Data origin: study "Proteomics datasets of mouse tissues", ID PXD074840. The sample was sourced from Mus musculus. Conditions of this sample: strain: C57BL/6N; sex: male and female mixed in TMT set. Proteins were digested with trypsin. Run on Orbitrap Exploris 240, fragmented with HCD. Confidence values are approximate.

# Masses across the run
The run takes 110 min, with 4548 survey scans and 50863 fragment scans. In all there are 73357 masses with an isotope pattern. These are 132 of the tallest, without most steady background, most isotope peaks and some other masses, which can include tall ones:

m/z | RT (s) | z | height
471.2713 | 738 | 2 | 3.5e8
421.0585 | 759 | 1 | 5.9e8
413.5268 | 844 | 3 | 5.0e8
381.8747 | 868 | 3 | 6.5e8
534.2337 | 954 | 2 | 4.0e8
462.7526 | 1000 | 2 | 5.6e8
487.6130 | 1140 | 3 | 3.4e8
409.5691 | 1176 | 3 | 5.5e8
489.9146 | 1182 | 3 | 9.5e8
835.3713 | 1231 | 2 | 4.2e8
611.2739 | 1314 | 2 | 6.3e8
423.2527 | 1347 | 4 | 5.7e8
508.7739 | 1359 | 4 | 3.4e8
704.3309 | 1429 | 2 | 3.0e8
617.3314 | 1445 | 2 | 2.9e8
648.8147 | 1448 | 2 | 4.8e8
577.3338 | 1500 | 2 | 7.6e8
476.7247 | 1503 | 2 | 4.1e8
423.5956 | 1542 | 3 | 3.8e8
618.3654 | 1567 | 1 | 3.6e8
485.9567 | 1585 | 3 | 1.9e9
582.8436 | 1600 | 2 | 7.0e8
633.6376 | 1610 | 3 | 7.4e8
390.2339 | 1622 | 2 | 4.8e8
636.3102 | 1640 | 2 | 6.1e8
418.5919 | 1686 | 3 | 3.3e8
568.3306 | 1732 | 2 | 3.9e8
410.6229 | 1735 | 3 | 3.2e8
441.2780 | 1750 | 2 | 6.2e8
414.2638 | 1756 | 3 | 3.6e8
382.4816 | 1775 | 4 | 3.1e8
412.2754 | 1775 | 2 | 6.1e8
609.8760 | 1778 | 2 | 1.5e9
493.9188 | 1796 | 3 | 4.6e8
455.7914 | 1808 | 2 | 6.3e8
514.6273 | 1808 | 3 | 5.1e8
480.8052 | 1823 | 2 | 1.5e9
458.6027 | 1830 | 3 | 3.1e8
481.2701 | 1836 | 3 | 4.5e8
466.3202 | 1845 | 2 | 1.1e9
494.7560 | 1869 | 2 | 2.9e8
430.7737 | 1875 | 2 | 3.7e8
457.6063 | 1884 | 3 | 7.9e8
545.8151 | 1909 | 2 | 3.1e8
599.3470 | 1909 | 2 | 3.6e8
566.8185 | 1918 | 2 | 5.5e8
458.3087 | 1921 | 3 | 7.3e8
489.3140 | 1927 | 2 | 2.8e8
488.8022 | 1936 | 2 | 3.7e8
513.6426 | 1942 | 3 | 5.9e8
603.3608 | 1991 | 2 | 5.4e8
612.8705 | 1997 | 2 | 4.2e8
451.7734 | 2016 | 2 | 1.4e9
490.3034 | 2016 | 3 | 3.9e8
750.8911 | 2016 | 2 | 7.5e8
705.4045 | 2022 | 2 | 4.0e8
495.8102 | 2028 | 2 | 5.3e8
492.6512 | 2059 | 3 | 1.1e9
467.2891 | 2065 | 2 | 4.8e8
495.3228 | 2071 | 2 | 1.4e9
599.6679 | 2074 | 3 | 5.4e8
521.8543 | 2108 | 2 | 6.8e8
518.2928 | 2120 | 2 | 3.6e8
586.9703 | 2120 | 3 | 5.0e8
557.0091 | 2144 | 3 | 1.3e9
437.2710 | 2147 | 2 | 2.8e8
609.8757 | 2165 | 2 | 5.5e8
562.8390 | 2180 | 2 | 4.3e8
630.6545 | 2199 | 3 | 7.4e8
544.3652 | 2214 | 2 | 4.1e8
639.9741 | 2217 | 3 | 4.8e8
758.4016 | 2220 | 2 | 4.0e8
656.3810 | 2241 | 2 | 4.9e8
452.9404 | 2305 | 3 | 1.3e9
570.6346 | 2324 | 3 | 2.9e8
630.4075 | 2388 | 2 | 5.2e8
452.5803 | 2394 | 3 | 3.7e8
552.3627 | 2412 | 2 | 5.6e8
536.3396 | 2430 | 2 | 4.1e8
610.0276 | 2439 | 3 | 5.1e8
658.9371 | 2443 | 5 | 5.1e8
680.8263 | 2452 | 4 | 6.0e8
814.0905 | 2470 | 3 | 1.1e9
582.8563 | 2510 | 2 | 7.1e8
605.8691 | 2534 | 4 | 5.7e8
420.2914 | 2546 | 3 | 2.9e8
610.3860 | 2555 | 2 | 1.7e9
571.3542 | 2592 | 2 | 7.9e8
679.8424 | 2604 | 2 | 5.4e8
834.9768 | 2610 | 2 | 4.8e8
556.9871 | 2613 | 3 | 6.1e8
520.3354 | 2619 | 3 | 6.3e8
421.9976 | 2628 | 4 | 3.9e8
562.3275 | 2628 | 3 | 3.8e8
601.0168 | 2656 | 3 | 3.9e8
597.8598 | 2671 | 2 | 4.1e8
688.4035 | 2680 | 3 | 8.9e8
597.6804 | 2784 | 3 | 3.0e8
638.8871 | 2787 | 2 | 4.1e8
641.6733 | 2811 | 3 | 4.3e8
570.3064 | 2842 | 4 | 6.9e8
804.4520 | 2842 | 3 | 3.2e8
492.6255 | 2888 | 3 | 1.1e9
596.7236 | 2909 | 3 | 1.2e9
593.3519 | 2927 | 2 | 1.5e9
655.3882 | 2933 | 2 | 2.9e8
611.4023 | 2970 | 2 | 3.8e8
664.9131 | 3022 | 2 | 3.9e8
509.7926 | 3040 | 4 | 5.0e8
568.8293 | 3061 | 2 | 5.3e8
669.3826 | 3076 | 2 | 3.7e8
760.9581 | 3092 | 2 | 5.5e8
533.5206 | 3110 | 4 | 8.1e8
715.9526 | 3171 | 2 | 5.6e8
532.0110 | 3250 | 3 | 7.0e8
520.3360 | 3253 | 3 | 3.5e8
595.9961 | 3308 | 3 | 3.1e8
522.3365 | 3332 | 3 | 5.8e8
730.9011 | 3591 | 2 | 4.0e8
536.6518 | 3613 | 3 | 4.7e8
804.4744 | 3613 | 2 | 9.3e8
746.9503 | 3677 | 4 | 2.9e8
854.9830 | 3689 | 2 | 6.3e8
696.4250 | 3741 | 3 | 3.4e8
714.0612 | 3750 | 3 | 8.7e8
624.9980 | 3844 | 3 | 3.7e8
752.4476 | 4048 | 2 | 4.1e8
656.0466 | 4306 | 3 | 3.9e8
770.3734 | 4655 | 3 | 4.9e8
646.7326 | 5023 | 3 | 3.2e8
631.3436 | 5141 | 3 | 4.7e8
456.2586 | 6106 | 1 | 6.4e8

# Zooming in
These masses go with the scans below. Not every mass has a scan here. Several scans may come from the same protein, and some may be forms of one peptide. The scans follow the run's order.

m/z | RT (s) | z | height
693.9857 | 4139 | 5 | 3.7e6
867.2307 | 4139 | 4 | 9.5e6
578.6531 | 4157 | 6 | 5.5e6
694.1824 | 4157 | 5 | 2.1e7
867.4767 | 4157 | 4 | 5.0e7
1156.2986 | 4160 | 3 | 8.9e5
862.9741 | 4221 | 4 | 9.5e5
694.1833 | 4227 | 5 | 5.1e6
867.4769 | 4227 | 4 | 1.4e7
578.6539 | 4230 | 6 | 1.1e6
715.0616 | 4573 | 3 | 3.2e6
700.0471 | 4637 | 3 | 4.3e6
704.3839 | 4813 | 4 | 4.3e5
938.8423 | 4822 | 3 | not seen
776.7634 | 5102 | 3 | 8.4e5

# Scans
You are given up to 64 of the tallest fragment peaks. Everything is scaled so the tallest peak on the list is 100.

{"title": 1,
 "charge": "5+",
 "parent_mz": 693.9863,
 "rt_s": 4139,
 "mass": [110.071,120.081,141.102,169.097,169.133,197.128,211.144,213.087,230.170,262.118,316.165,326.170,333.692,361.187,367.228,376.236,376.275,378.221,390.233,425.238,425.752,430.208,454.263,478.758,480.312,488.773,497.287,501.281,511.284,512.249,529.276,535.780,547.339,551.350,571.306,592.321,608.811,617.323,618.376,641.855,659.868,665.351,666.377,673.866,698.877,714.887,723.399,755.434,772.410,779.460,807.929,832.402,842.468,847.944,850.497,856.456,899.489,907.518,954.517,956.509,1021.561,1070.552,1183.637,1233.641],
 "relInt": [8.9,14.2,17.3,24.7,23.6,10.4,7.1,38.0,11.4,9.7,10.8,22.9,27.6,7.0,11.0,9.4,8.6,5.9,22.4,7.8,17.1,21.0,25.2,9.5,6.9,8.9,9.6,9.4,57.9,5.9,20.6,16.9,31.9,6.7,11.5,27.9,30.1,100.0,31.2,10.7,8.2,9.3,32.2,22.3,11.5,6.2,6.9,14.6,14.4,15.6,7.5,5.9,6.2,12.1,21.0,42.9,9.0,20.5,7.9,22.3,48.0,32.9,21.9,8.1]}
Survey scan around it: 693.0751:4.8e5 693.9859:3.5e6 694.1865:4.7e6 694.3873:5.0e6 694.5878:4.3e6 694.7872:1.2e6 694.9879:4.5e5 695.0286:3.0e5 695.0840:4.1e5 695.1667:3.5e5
What each peak is:
mz,ion
617.323,b10++
511.284,b8++
1021.561,b8
856.456,y15++
213.087,internal PD
1070.552,y9
666.377,b4
547.339,y3
618.376,y4
608.811,b10-NH3++
592.321,y10++
333.692,b4++
454.263,b7++
169.097,internal PA
169.133,internal PV-CO
326.170,internal PDL
390.233,b5++
673.866,b11++
956.509,y8
1183.637,y10
850.497,b6
430.208,internal PAFN
529.276,internal PAFNV
907.518,b7
141.102,internal PA-CO
425.752,b6++
535.780,y9++
779.460,b5
755.434,y5
772.410,y13++
120.081,immonium F
847.944,y15-NH3++
571.306,y15+++
698.877,y12++
230.170,tag ion
367.228,b1
316.165,internal PAF
641.855,y11++
197.128,internal PV
262.118,internal FN
478.758,y8++
665.351,b11-NH3++
899.489,y7
110.071,immonium H
376.275,y1
1233.641,b10
954.517,y17++
425.238,internal PDLV
807.929,y14++
211.144,internal LP
361.187,internal FNV
480.312,b2
723.399,b12++
551.350,b3
714.887,b12-NH3++
842.468,y6
378.221,y5++
Possible identities:
  [TMT6plex]-HIADLAGNPDLVLPVPAFNVINGGSHAGNK[TMT6plex]	0.99

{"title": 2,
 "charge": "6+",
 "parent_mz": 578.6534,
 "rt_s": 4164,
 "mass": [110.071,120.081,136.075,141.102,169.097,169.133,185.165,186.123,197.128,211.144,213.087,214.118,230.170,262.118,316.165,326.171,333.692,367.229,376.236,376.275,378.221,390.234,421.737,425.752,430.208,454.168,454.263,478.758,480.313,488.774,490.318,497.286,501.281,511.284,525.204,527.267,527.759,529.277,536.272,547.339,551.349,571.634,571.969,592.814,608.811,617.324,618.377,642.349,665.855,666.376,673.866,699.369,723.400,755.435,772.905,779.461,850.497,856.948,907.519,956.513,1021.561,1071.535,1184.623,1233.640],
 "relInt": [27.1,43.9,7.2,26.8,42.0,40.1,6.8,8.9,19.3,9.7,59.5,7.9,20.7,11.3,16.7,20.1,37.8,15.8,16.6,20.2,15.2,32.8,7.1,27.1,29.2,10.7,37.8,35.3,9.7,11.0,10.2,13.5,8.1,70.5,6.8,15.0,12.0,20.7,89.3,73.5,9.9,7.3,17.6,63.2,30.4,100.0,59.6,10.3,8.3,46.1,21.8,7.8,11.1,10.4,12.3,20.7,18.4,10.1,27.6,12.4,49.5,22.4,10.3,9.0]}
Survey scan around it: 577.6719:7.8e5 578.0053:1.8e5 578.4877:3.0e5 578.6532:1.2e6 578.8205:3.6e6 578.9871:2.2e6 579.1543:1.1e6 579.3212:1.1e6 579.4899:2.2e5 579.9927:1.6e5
Relative to scan 1, this peptide measures about 0.98 Da heavier. Shared peaks include scan 1's b12++, y1, y3, y4, y5, y5++, y8 and y8++. Moved by the same mass, divided by the ion's charge: scan 1's y9 to 1071.535, y9++ to 536.272, y10 to 1184.623, y10++ to 592.814, y11++ to 642.349.
What each peak is:
mz,ion
617.324,b10++
536.272,y9++
547.339,y3
511.284,b8++
592.814,y10++
618.377,y4
213.087,internal PD
1021.561,b8
666.376,b4
120.081,immonium F
169.097,internal PA
169.133,internal PV-CO
333.692,b4++
454.263,b7++
478.758,y8++
390.234,b5++
608.811,b10-NH3++
430.208,internal PAFN
907.519,b7
110.071,immonium H
425.752,b6++
141.102,internal PA-CO
1071.535,y9
673.866,b11++
529.277,internal PAFNV
779.461,b5
230.170,tag ion
376.275,y1
326.171,internal PDL
197.128,internal PV
850.497,b6
316.165,internal PAF
367.229,b1
378.221,y5++
527.267,y9-H2O++
956.513,y8
772.905,y13++
527.759,y9-NH3++
262.118,internal FN
723.400,b12++
755.435,y5
1184.623,y10
642.349,y11++
490.318,y2
856.948,y15++
551.349,b3
211.144,internal LP
480.313,b2
1233.640,b10
186.123,internal NV-CO
214.118,internal NV
699.369,y12++
571.634,y15+++
421.737,y6++
Possible identities:
  [TMT6plex]-HIADLAGNPDLVLPVPAFNVIN[Deamidated]GGSHAGNK[TMT6plex]	0.99

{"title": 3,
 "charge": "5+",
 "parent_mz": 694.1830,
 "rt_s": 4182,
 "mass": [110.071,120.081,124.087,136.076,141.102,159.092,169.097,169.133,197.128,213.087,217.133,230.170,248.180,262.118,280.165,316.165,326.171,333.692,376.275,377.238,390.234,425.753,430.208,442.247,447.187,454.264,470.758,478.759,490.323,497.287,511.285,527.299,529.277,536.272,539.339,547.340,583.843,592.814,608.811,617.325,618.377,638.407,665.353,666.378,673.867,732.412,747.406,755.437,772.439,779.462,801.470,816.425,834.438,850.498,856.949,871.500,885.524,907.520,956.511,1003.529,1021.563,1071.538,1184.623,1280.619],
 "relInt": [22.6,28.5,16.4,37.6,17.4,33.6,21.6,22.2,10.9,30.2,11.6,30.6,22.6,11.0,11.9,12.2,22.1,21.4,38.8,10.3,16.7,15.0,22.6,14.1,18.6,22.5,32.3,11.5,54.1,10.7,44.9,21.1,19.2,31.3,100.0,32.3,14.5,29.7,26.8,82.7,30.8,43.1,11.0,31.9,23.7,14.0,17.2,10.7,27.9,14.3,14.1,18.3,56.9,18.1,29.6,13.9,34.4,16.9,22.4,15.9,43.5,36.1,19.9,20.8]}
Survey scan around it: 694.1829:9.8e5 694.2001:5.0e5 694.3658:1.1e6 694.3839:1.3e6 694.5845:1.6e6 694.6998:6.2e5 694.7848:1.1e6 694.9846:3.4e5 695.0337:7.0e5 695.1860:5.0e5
The same neutral mass as scan 2, in a different charge state and at about the same time. The peaks in common include that scan's y5, y8, y8++, y9, y9++, y10, y10++ and y15++.
What each peak is:
mz,ion
617.325,b10++
490.323,y2
511.285,b8++
1021.563,b8
376.275,y1
1071.538,y9
547.340,y3
666.378,b4
536.272,y9++
618.377,y4
230.170,tag ion
213.087,internal PD
592.814,y10++
856.949,y15++
120.081,immonium F
608.811,b10-NH3++
673.867,b11++
110.071,immonium H
430.208,internal PAFN
454.264,b7++
956.511,y8
169.133,internal PV-CO
326.171,internal PDL
169.097,internal PA
333.692,b4++
1184.623,y10
529.277,internal PAFNV
850.498,b6
141.102,internal PA-CO
907.520,b7
390.234,b5++
425.753,b6++
779.462,b5
316.165,internal PAF
478.759,y8++
262.118,internal FN
665.353,b11-NH3++
197.128,internal PV
755.437,y5
Possible identities:
  [TMT6plex]-HIADLAGNPDLVLPVPAFNVIN[Deamidated]GGSHAGNK[TMT6plex]	0.99

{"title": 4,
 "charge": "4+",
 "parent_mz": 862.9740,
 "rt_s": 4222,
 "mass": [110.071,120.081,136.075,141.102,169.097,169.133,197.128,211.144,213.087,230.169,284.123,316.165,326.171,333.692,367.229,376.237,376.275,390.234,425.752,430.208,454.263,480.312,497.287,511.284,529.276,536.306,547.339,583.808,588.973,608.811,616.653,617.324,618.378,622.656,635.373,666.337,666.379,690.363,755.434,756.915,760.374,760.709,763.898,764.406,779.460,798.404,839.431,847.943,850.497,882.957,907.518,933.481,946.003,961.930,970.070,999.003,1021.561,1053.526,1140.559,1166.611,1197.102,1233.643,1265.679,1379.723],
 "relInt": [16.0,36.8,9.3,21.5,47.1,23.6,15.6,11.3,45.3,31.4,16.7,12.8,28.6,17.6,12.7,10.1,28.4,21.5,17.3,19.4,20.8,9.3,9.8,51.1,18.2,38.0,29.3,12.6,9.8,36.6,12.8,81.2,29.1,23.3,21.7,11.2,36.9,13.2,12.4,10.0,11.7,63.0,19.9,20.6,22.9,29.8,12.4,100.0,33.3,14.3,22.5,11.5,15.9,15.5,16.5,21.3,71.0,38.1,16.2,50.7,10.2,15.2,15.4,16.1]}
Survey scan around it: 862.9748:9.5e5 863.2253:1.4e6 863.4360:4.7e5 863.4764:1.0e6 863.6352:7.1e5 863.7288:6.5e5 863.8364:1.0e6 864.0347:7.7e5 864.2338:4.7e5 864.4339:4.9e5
Against scan 1, the neutral mass is about 17.03 Da lighter. The peaks in common include scan 1's b8, b8++, b10, b10++, y1, y3, y4 and y5. Shifted by that mass, divided by the ion's charge: scan 1's y9 to 1053.526, y10 to 1166.611, y10++ to 583.808, y12++ to 690.363, y13++ to 763.898.
What each peak is:
mz,ion
847.943,y15++
617.324,b10++
1021.561,b8
511.284,b8++
1166.611,y10
169.097,internal PA
213.087,internal PD
1053.526,y9
666.379,b4
120.081,immonium F
608.811,b10-NH3++
850.497,b6
230.169,tag ion
547.339,y3
618.378,y4
326.171,internal PDL
376.275,y1
169.133,internal PV-CO
779.460,b5
907.518,b7
635.373,internal PDLVLP
141.102,internal PA-CO
390.234,b5++
454.263,b7++
764.406,y13++ isotope
763.898,y13++
430.208,internal PAFN
529.276,internal PAFNV
333.692,b4++
425.752,b6++
1379.723,y12
110.071,immonium H
946.003,y17++
197.128,internal PV
1265.679,y11
1233.643,b10
690.363,y12++
316.165,internal PAF
367.229,b1
583.808,y10++
755.434,y5
839.431,y15-NH3++
211.144,internal LP
480.312,b2
Possible identities:
  [TMT6plex]-HIADLAGNPDLVLPVPAFNVIN[Ammonia-loss]GGSHAGNK[TMT6plex]	0.70

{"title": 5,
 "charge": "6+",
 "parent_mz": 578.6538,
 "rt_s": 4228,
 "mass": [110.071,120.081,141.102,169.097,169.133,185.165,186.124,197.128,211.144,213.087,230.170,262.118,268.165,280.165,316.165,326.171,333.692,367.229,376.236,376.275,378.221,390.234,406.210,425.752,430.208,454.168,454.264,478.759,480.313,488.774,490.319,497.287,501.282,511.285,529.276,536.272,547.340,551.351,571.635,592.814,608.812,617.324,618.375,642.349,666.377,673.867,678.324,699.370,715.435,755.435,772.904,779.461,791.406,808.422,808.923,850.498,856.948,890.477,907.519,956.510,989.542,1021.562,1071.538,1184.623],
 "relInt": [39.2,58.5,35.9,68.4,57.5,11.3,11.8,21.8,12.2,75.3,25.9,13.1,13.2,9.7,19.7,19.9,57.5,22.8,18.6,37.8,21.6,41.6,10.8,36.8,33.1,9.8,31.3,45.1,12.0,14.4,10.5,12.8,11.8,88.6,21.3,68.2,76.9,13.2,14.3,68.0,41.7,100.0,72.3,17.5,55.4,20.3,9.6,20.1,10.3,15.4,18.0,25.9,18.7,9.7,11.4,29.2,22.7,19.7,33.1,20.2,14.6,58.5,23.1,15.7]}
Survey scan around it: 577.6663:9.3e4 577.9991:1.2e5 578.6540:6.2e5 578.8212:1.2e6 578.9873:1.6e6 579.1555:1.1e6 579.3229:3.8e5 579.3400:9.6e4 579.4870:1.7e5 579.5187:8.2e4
Same neutral mass as scan 3, in a different charge state. The peaks in common include scan 3's y5, y8, y8++, y9, y9++, y10, y10++ and y15++.
What each peak is:
mz,ion
617.324,b10++
511.285,b8++
547.340,y3
213.087,internal PD
618.375,y4
169.097,internal PA
536.272,y9++
592.814,y10++
120.081,immonium F
1021.562,b8
169.133,internal PV-CO
333.692,b4++
666.377,b4
478.759,y8++
608.812,b10-NH3++
390.234,b5++
110.071,immonium H
376.275,y1
425.752,b6++
141.102,internal PA-CO
907.519,b7
430.208,internal PAFN
454.264,b7++
850.498,b6
230.170,tag ion
779.461,b5
1071.538,y9
367.229,b1
856.948,y15++
197.128,internal PV
378.221,y5++
529.276,internal PAFNV
673.867,b11++
956.510,y8
699.370,y12++
326.171,internal PDL
316.165,internal PAF
772.904,y13++
642.349,y11++
1184.623,y10
755.435,y5
571.635,y15+++
268.165,internal VPA
551.351,b3
262.118,internal FN
211.144,internal LP
480.313,b2
808.923,y14++ isotope
490.319,y2
808.422,y14++
Possible identities:
  [TMT6plex]-HIADLAGNPDLVLPVPAFNVIN[Deamidated]GGSHAGNK[TMT6plex]	0.99

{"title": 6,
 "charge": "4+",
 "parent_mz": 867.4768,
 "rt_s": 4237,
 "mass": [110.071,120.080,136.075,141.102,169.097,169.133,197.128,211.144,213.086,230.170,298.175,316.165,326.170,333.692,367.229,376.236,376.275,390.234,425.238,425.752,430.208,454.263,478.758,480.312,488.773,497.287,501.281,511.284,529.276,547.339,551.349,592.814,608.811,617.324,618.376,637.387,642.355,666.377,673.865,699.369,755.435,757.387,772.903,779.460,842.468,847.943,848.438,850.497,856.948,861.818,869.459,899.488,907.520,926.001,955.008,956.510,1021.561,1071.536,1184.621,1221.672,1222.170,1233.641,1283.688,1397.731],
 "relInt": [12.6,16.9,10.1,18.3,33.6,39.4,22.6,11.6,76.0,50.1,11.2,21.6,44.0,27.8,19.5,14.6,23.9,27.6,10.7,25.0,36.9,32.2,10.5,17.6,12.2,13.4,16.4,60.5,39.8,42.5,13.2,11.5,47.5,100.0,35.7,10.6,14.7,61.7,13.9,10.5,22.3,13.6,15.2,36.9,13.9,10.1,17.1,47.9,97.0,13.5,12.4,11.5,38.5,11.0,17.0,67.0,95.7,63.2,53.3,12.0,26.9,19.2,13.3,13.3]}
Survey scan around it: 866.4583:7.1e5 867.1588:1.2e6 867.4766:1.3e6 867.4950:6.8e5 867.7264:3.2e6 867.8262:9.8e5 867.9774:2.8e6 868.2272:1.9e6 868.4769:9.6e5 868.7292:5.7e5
The same neutral mass as scan 3, in a different charge state. The peaks in common include scan 3's y4, y5, y8, y8++, y9, y10, y10++ and y15++.
What each peak is:
mz,ion
617.324,b10++
856.948,y15++
1021.561,b8
213.086,internal PD
956.510,y8
1071.536,y9
666.377,b4
511.284,b8++
1184.621,y10
230.170,tag ion
850.497,b6
608.811,b10-NH3++
326.170,internal PDL
547.339,y3
529.276,internal PAFNV
169.133,internal PV-CO
907.520,b7
430.208,internal PAFN
779.460,b5
618.376,y4
169.097,internal PA
454.263,b7++
333.692,b4++
390.234,b5++
425.752,b6++
376.275,y1
197.128,internal PV
755.435,y5
316.165,internal PAF
367.229,b1
1233.641,b10
141.102,internal PA-CO
480.312,b2
848.438,y15-NH3++
955.008,y17++
120.080,immonium F
772.903,y13++
642.355,internal PAFNVI
842.468,y6
673.865,b11++
1283.688,y11
1397.731,y12
551.349,b3
110.071,immonium H
211.144,internal LP
899.488,y7
592.814,y10++
425.238,internal PDLV
699.369,y12++
478.758,y8++
847.943,y15-H2O++
Possible identities:
  [TMT6plex]-HIADLAGNPDLVLPVPAFNVIN[Deamidated]GGSHAGNK[TMT6plex]	0.99

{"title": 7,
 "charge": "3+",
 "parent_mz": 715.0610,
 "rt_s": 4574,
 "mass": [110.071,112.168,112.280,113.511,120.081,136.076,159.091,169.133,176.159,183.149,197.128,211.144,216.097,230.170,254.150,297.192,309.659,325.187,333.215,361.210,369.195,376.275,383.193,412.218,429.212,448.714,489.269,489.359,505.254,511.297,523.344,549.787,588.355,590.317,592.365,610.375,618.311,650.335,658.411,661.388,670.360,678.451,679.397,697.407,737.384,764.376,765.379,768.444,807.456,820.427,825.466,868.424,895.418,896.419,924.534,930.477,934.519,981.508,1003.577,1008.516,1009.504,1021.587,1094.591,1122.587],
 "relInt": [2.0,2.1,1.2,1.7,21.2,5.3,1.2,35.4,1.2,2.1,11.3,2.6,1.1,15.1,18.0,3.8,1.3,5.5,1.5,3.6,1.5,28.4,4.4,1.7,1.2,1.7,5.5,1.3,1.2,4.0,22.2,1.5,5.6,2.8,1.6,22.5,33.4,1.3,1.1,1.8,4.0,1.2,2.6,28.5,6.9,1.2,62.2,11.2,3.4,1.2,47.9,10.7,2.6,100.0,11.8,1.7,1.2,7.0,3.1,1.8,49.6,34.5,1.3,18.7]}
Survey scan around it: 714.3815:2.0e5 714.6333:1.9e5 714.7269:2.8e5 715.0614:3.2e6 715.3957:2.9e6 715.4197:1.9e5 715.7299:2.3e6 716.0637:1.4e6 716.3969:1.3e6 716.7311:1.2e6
What each peak is:
mz,ion
896.419,b5
765.379,b4
1009.504,b6
825.466,y6
169.133,internal PV-CO
1021.587,y8
618.311,b3
697.407,y4
376.275,y1
610.375,y3
523.344,y2
120.081,immonium F
1122.587,b7
254.150,internal PVG
230.170,tag ion
924.534,y7
197.128,internal PV
768.444,y5
868.424,a5
981.508,a6
737.384,a4
489.269,b2
325.187,internal PVGA
511.297,y8++
361.210,b1
807.456,y6-H2O
1003.577,y8-H2O
590.317,a3
211.144,internal LP
679.397,y4-H2O
183.149,internal LP-CO
412.218,internal PVGAS
592.365,y3-H2O
333.215,a1
1094.591,a7
216.097,internal GAS
Possible identities:
  [TMT6plex]-MQEFMILPVGASSFK[TMT6plex]	0.99

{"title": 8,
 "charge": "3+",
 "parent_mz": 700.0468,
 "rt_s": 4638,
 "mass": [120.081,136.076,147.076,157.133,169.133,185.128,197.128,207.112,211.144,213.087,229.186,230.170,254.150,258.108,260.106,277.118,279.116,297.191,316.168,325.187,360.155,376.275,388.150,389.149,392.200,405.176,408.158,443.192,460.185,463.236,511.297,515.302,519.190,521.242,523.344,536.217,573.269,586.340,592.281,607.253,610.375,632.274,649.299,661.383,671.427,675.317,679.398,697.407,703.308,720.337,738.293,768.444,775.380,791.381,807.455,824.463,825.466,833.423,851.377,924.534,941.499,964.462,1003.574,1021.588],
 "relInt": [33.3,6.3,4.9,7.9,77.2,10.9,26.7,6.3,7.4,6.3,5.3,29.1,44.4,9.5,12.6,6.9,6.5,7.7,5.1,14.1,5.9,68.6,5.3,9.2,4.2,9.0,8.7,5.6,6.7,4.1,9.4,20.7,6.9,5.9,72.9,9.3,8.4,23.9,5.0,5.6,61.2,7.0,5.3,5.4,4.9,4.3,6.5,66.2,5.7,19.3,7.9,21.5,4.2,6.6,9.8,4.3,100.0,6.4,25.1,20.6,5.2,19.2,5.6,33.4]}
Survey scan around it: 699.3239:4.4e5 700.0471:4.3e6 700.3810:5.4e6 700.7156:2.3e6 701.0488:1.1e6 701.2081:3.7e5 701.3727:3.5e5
Compared with scan 7, the neutral mass is about 45.04 Da lighter. Shared peaks include scan 7's y2, y3, y4, y5, y6, y7, y8 and y8++. Shifted by that mass: that scan's b1 to 316.168 (b3 here), b3 to 573.269 (b5 here), b4 to 720.337 (b6 here), b5 to 851.377 (b7 here), b6 to 964.462 (b8 here).
What each peak is:
mz,ion
825.466,y6
169.133,internal PV-CO
523.344,y2
376.275,y1
697.407,y4
610.375,y3
254.150,internal PVG
1021.588,y8
120.081,immonium F
230.170,tag ion
197.128,internal PV
851.377,b7
768.444,y5
924.534,y7
720.337,b6
964.462,b8
325.187,internal PVGA
260.106,internal MQ
185.128,b2
807.455,y6-H2O
258.108,internal QE
511.297,y8++
536.217,internal MQEF
389.149,internal MQE
405.176,internal QEF
408.158,internal EFM
573.269,b5
157.133,a2
211.144,internal LP
277.118,internal EF
460.185,internal AMQE
679.398,y4-H2O
279.116,internal FM
521.242,internal EFMI
703.308,b6-NH3
1003.574,y8-H2O
316.168,b3
392.200,internal FMI
Possible identities:
  LAMQEFMILPVGASSFK[TMT6plex]	0.99

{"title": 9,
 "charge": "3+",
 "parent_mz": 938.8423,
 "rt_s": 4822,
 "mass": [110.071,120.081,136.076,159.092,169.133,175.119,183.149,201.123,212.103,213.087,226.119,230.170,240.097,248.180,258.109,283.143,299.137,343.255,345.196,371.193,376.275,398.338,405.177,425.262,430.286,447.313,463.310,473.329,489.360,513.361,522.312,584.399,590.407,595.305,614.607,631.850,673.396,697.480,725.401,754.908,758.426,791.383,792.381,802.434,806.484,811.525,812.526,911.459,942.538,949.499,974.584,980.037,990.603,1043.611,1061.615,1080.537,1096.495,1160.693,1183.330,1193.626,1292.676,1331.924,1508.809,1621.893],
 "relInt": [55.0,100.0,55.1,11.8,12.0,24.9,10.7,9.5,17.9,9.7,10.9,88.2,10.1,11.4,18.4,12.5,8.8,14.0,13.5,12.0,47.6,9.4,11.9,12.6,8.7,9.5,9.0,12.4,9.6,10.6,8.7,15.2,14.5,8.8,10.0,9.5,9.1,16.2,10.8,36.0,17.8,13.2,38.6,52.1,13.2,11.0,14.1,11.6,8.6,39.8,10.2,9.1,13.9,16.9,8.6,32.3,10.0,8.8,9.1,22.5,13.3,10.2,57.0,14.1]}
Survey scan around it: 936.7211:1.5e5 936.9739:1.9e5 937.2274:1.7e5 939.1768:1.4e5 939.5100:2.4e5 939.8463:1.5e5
What each peak is:
mz,ion
120.081,immonium F
230.170,tag ion
1508.809,y12
802.434,b5
949.499,b6
754.908,y12++
1080.537,b7
175.119,y1
1193.626,b8
1621.893,y13
343.255,b1
405.177,internal QEF
673.396,b4
Possible identities:
  [TMT6plex]-LAMQEFMILPVGASSFK[TMT6plex]EAMR	0.90

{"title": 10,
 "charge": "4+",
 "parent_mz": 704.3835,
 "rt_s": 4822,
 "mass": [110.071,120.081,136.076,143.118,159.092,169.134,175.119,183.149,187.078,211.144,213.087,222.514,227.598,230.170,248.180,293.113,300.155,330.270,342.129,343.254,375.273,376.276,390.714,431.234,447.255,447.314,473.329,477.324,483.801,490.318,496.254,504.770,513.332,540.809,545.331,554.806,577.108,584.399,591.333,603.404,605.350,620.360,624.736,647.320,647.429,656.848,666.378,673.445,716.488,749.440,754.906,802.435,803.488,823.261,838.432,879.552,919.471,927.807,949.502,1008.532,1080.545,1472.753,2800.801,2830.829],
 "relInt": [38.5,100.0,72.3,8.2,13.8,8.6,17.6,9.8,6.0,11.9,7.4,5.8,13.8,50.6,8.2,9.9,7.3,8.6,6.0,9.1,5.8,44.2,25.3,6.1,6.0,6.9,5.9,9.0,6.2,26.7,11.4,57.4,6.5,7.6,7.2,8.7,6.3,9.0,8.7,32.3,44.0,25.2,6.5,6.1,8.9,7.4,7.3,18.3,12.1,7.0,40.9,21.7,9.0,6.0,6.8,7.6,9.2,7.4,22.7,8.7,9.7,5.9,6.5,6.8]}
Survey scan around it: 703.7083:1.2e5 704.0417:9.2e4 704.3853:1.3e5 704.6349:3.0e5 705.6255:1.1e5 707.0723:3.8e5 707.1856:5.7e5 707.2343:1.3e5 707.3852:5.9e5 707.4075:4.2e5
Same neutral mass as scan 9, in a different charge state and at about the same time. The peaks in common include that scan's b1, b5, b6, b7, y1 and y12++.
What each peak is:
mz,ion
120.081,immonium F
230.170,tag ion
754.906,y12++
949.502,b6
802.435,b5
175.119,y1
1080.545,b7
343.254,b1
656.848,y10++
545.331,b3
Possible identities:
  [TMT6plex]-LAMQEFMILPVGASSFK[TMT6plex]EAMR	0.90

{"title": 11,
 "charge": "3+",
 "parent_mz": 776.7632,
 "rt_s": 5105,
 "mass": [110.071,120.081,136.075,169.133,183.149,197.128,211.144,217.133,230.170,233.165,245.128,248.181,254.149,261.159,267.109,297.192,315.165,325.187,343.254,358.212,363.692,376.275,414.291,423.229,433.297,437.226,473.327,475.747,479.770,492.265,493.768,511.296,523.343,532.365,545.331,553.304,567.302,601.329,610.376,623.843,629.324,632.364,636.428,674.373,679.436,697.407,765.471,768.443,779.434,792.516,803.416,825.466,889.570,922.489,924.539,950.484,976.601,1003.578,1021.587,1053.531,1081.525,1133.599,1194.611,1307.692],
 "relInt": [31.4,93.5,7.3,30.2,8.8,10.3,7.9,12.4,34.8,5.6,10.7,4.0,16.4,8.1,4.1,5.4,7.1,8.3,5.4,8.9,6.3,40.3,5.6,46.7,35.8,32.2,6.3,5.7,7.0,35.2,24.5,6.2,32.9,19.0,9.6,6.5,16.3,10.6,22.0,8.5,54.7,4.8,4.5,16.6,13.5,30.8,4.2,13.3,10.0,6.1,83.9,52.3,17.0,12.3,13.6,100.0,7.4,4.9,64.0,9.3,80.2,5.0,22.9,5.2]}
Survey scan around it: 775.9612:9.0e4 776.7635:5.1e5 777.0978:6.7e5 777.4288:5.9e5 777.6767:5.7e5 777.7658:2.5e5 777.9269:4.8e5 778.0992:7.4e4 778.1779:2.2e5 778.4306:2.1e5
Against scan 8, this peptide measures about 230.15 Da heavier. Shared peaks include that scan's y2, y3, y4, y5, y6, y7, y8 and y8++. Moved by the same mass: that scan's b5 to 803.416, b6 to 950.484, b7 to 1081.525, b8 to 1194.611.
What each peak is:
mz,ion
950.484,b6
120.081,immonium F
803.416,b5
1081.525,b7
1021.587,y8
825.466,y6
376.275,y1
230.170,tag ion
523.343,y2
697.407,y4
169.133,internal PV-CO
1194.611,b8
610.376,y3
674.373,b4
254.149,internal PVG
924.539,y7
768.443,y5
922.489,a6
197.128,internal PV
545.331,b3
1053.531,a7
183.149,internal LP-CO
325.187,internal PVGA
211.144,internal LP
315.165,internal VGAS
511.296,y8++
414.291,b2
343.254,b1
1307.692,b9
1003.578,y8-H2O
Possible identities:
  [TMT6plex]-LAMQ[Deamidated]EFMILPVGASSFK[TMT6plex]	0.99

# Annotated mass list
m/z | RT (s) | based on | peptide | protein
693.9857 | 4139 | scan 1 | [TMT6plex]-HIADLAGNPDLVLPVPAFNVINGGSHAGNK[TMT6plex] | Eno3
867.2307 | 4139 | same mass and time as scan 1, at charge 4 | [TMT6plex]-HIADLAGNPDLVLPVPAFNVINGGSHAGNK[TMT6plex] | Eno3
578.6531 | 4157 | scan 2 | [TMT6plex]-HIADLAGNPDLVLPVPAFNVIN[Deamidated]GGSHAGNK[TMT6plex] | Eno3
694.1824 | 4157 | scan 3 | [TMT6plex]-HIADLAGNPDLVLPVPAFNVIN[Deamidated]GGSHAGNK[TMT6plex] | Eno3
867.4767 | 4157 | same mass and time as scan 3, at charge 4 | [TMT6plex]-HIADLAGNPDLVLPVPAFNVIN[Deamidated]GGSHAGNK[TMT6plex] | Eno3
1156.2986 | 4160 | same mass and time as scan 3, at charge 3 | [TMT6plex]-HIADLAGNPDLVLPVPAFNVIN[Deamidated]GGSHAGNK[TMT6plex] | Eno3
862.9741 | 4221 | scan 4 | [TMT6plex]-HIADLAGNPDLVLPVPAFNVIN[Ammonia-loss]GGSHAGNK[TMT6plex] (uncertain) | Eno3, if the peptide is right
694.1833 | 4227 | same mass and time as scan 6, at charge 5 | [TMT6plex]-HIADLAGNPDLVLPVPAFNVIN[Deamidated]GGSHAGNK[TMT6plex] | Eno3
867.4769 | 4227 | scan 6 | [TMT6plex]-HIADLAGNPDLVLPVPAFNVIN[Deamidated]GGSHAGNK[TMT6plex] | Eno3
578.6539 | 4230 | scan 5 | [TMT6plex]-HIADLAGNPDLVLPVPAFNVIN[Deamidated]GGSHAGNK[TMT6plex] | Eno3
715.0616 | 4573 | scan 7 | [TMT6plex]-MQEFMILPVGASSFK[TMT6plex] | Eno3
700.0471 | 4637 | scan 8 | LAMQEFMILPVGASSFK[TMT6plex] | Eno3
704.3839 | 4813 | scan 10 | [TMT6plex]-LAMQEFMILPVGASSFK[TMT6plex]EAMR | Eno3
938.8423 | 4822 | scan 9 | [TMT6plex]-LAMQEFMILPVGASSFK[TMT6plex]EAMR | Eno3
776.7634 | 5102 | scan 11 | [TMT6plex]-LAMQ[Deamidated]EFMILPVGASSFK[TMT6plex] | Eno3

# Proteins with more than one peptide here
- Scans 1, 2, 3, 5, 6, 7, 8, 9, 10 and 11: 4 peptides of Beta-enolase (Eno3, P21550). These scans cover residues 133-183 of its 434 residues. Scan 4 may belong here too.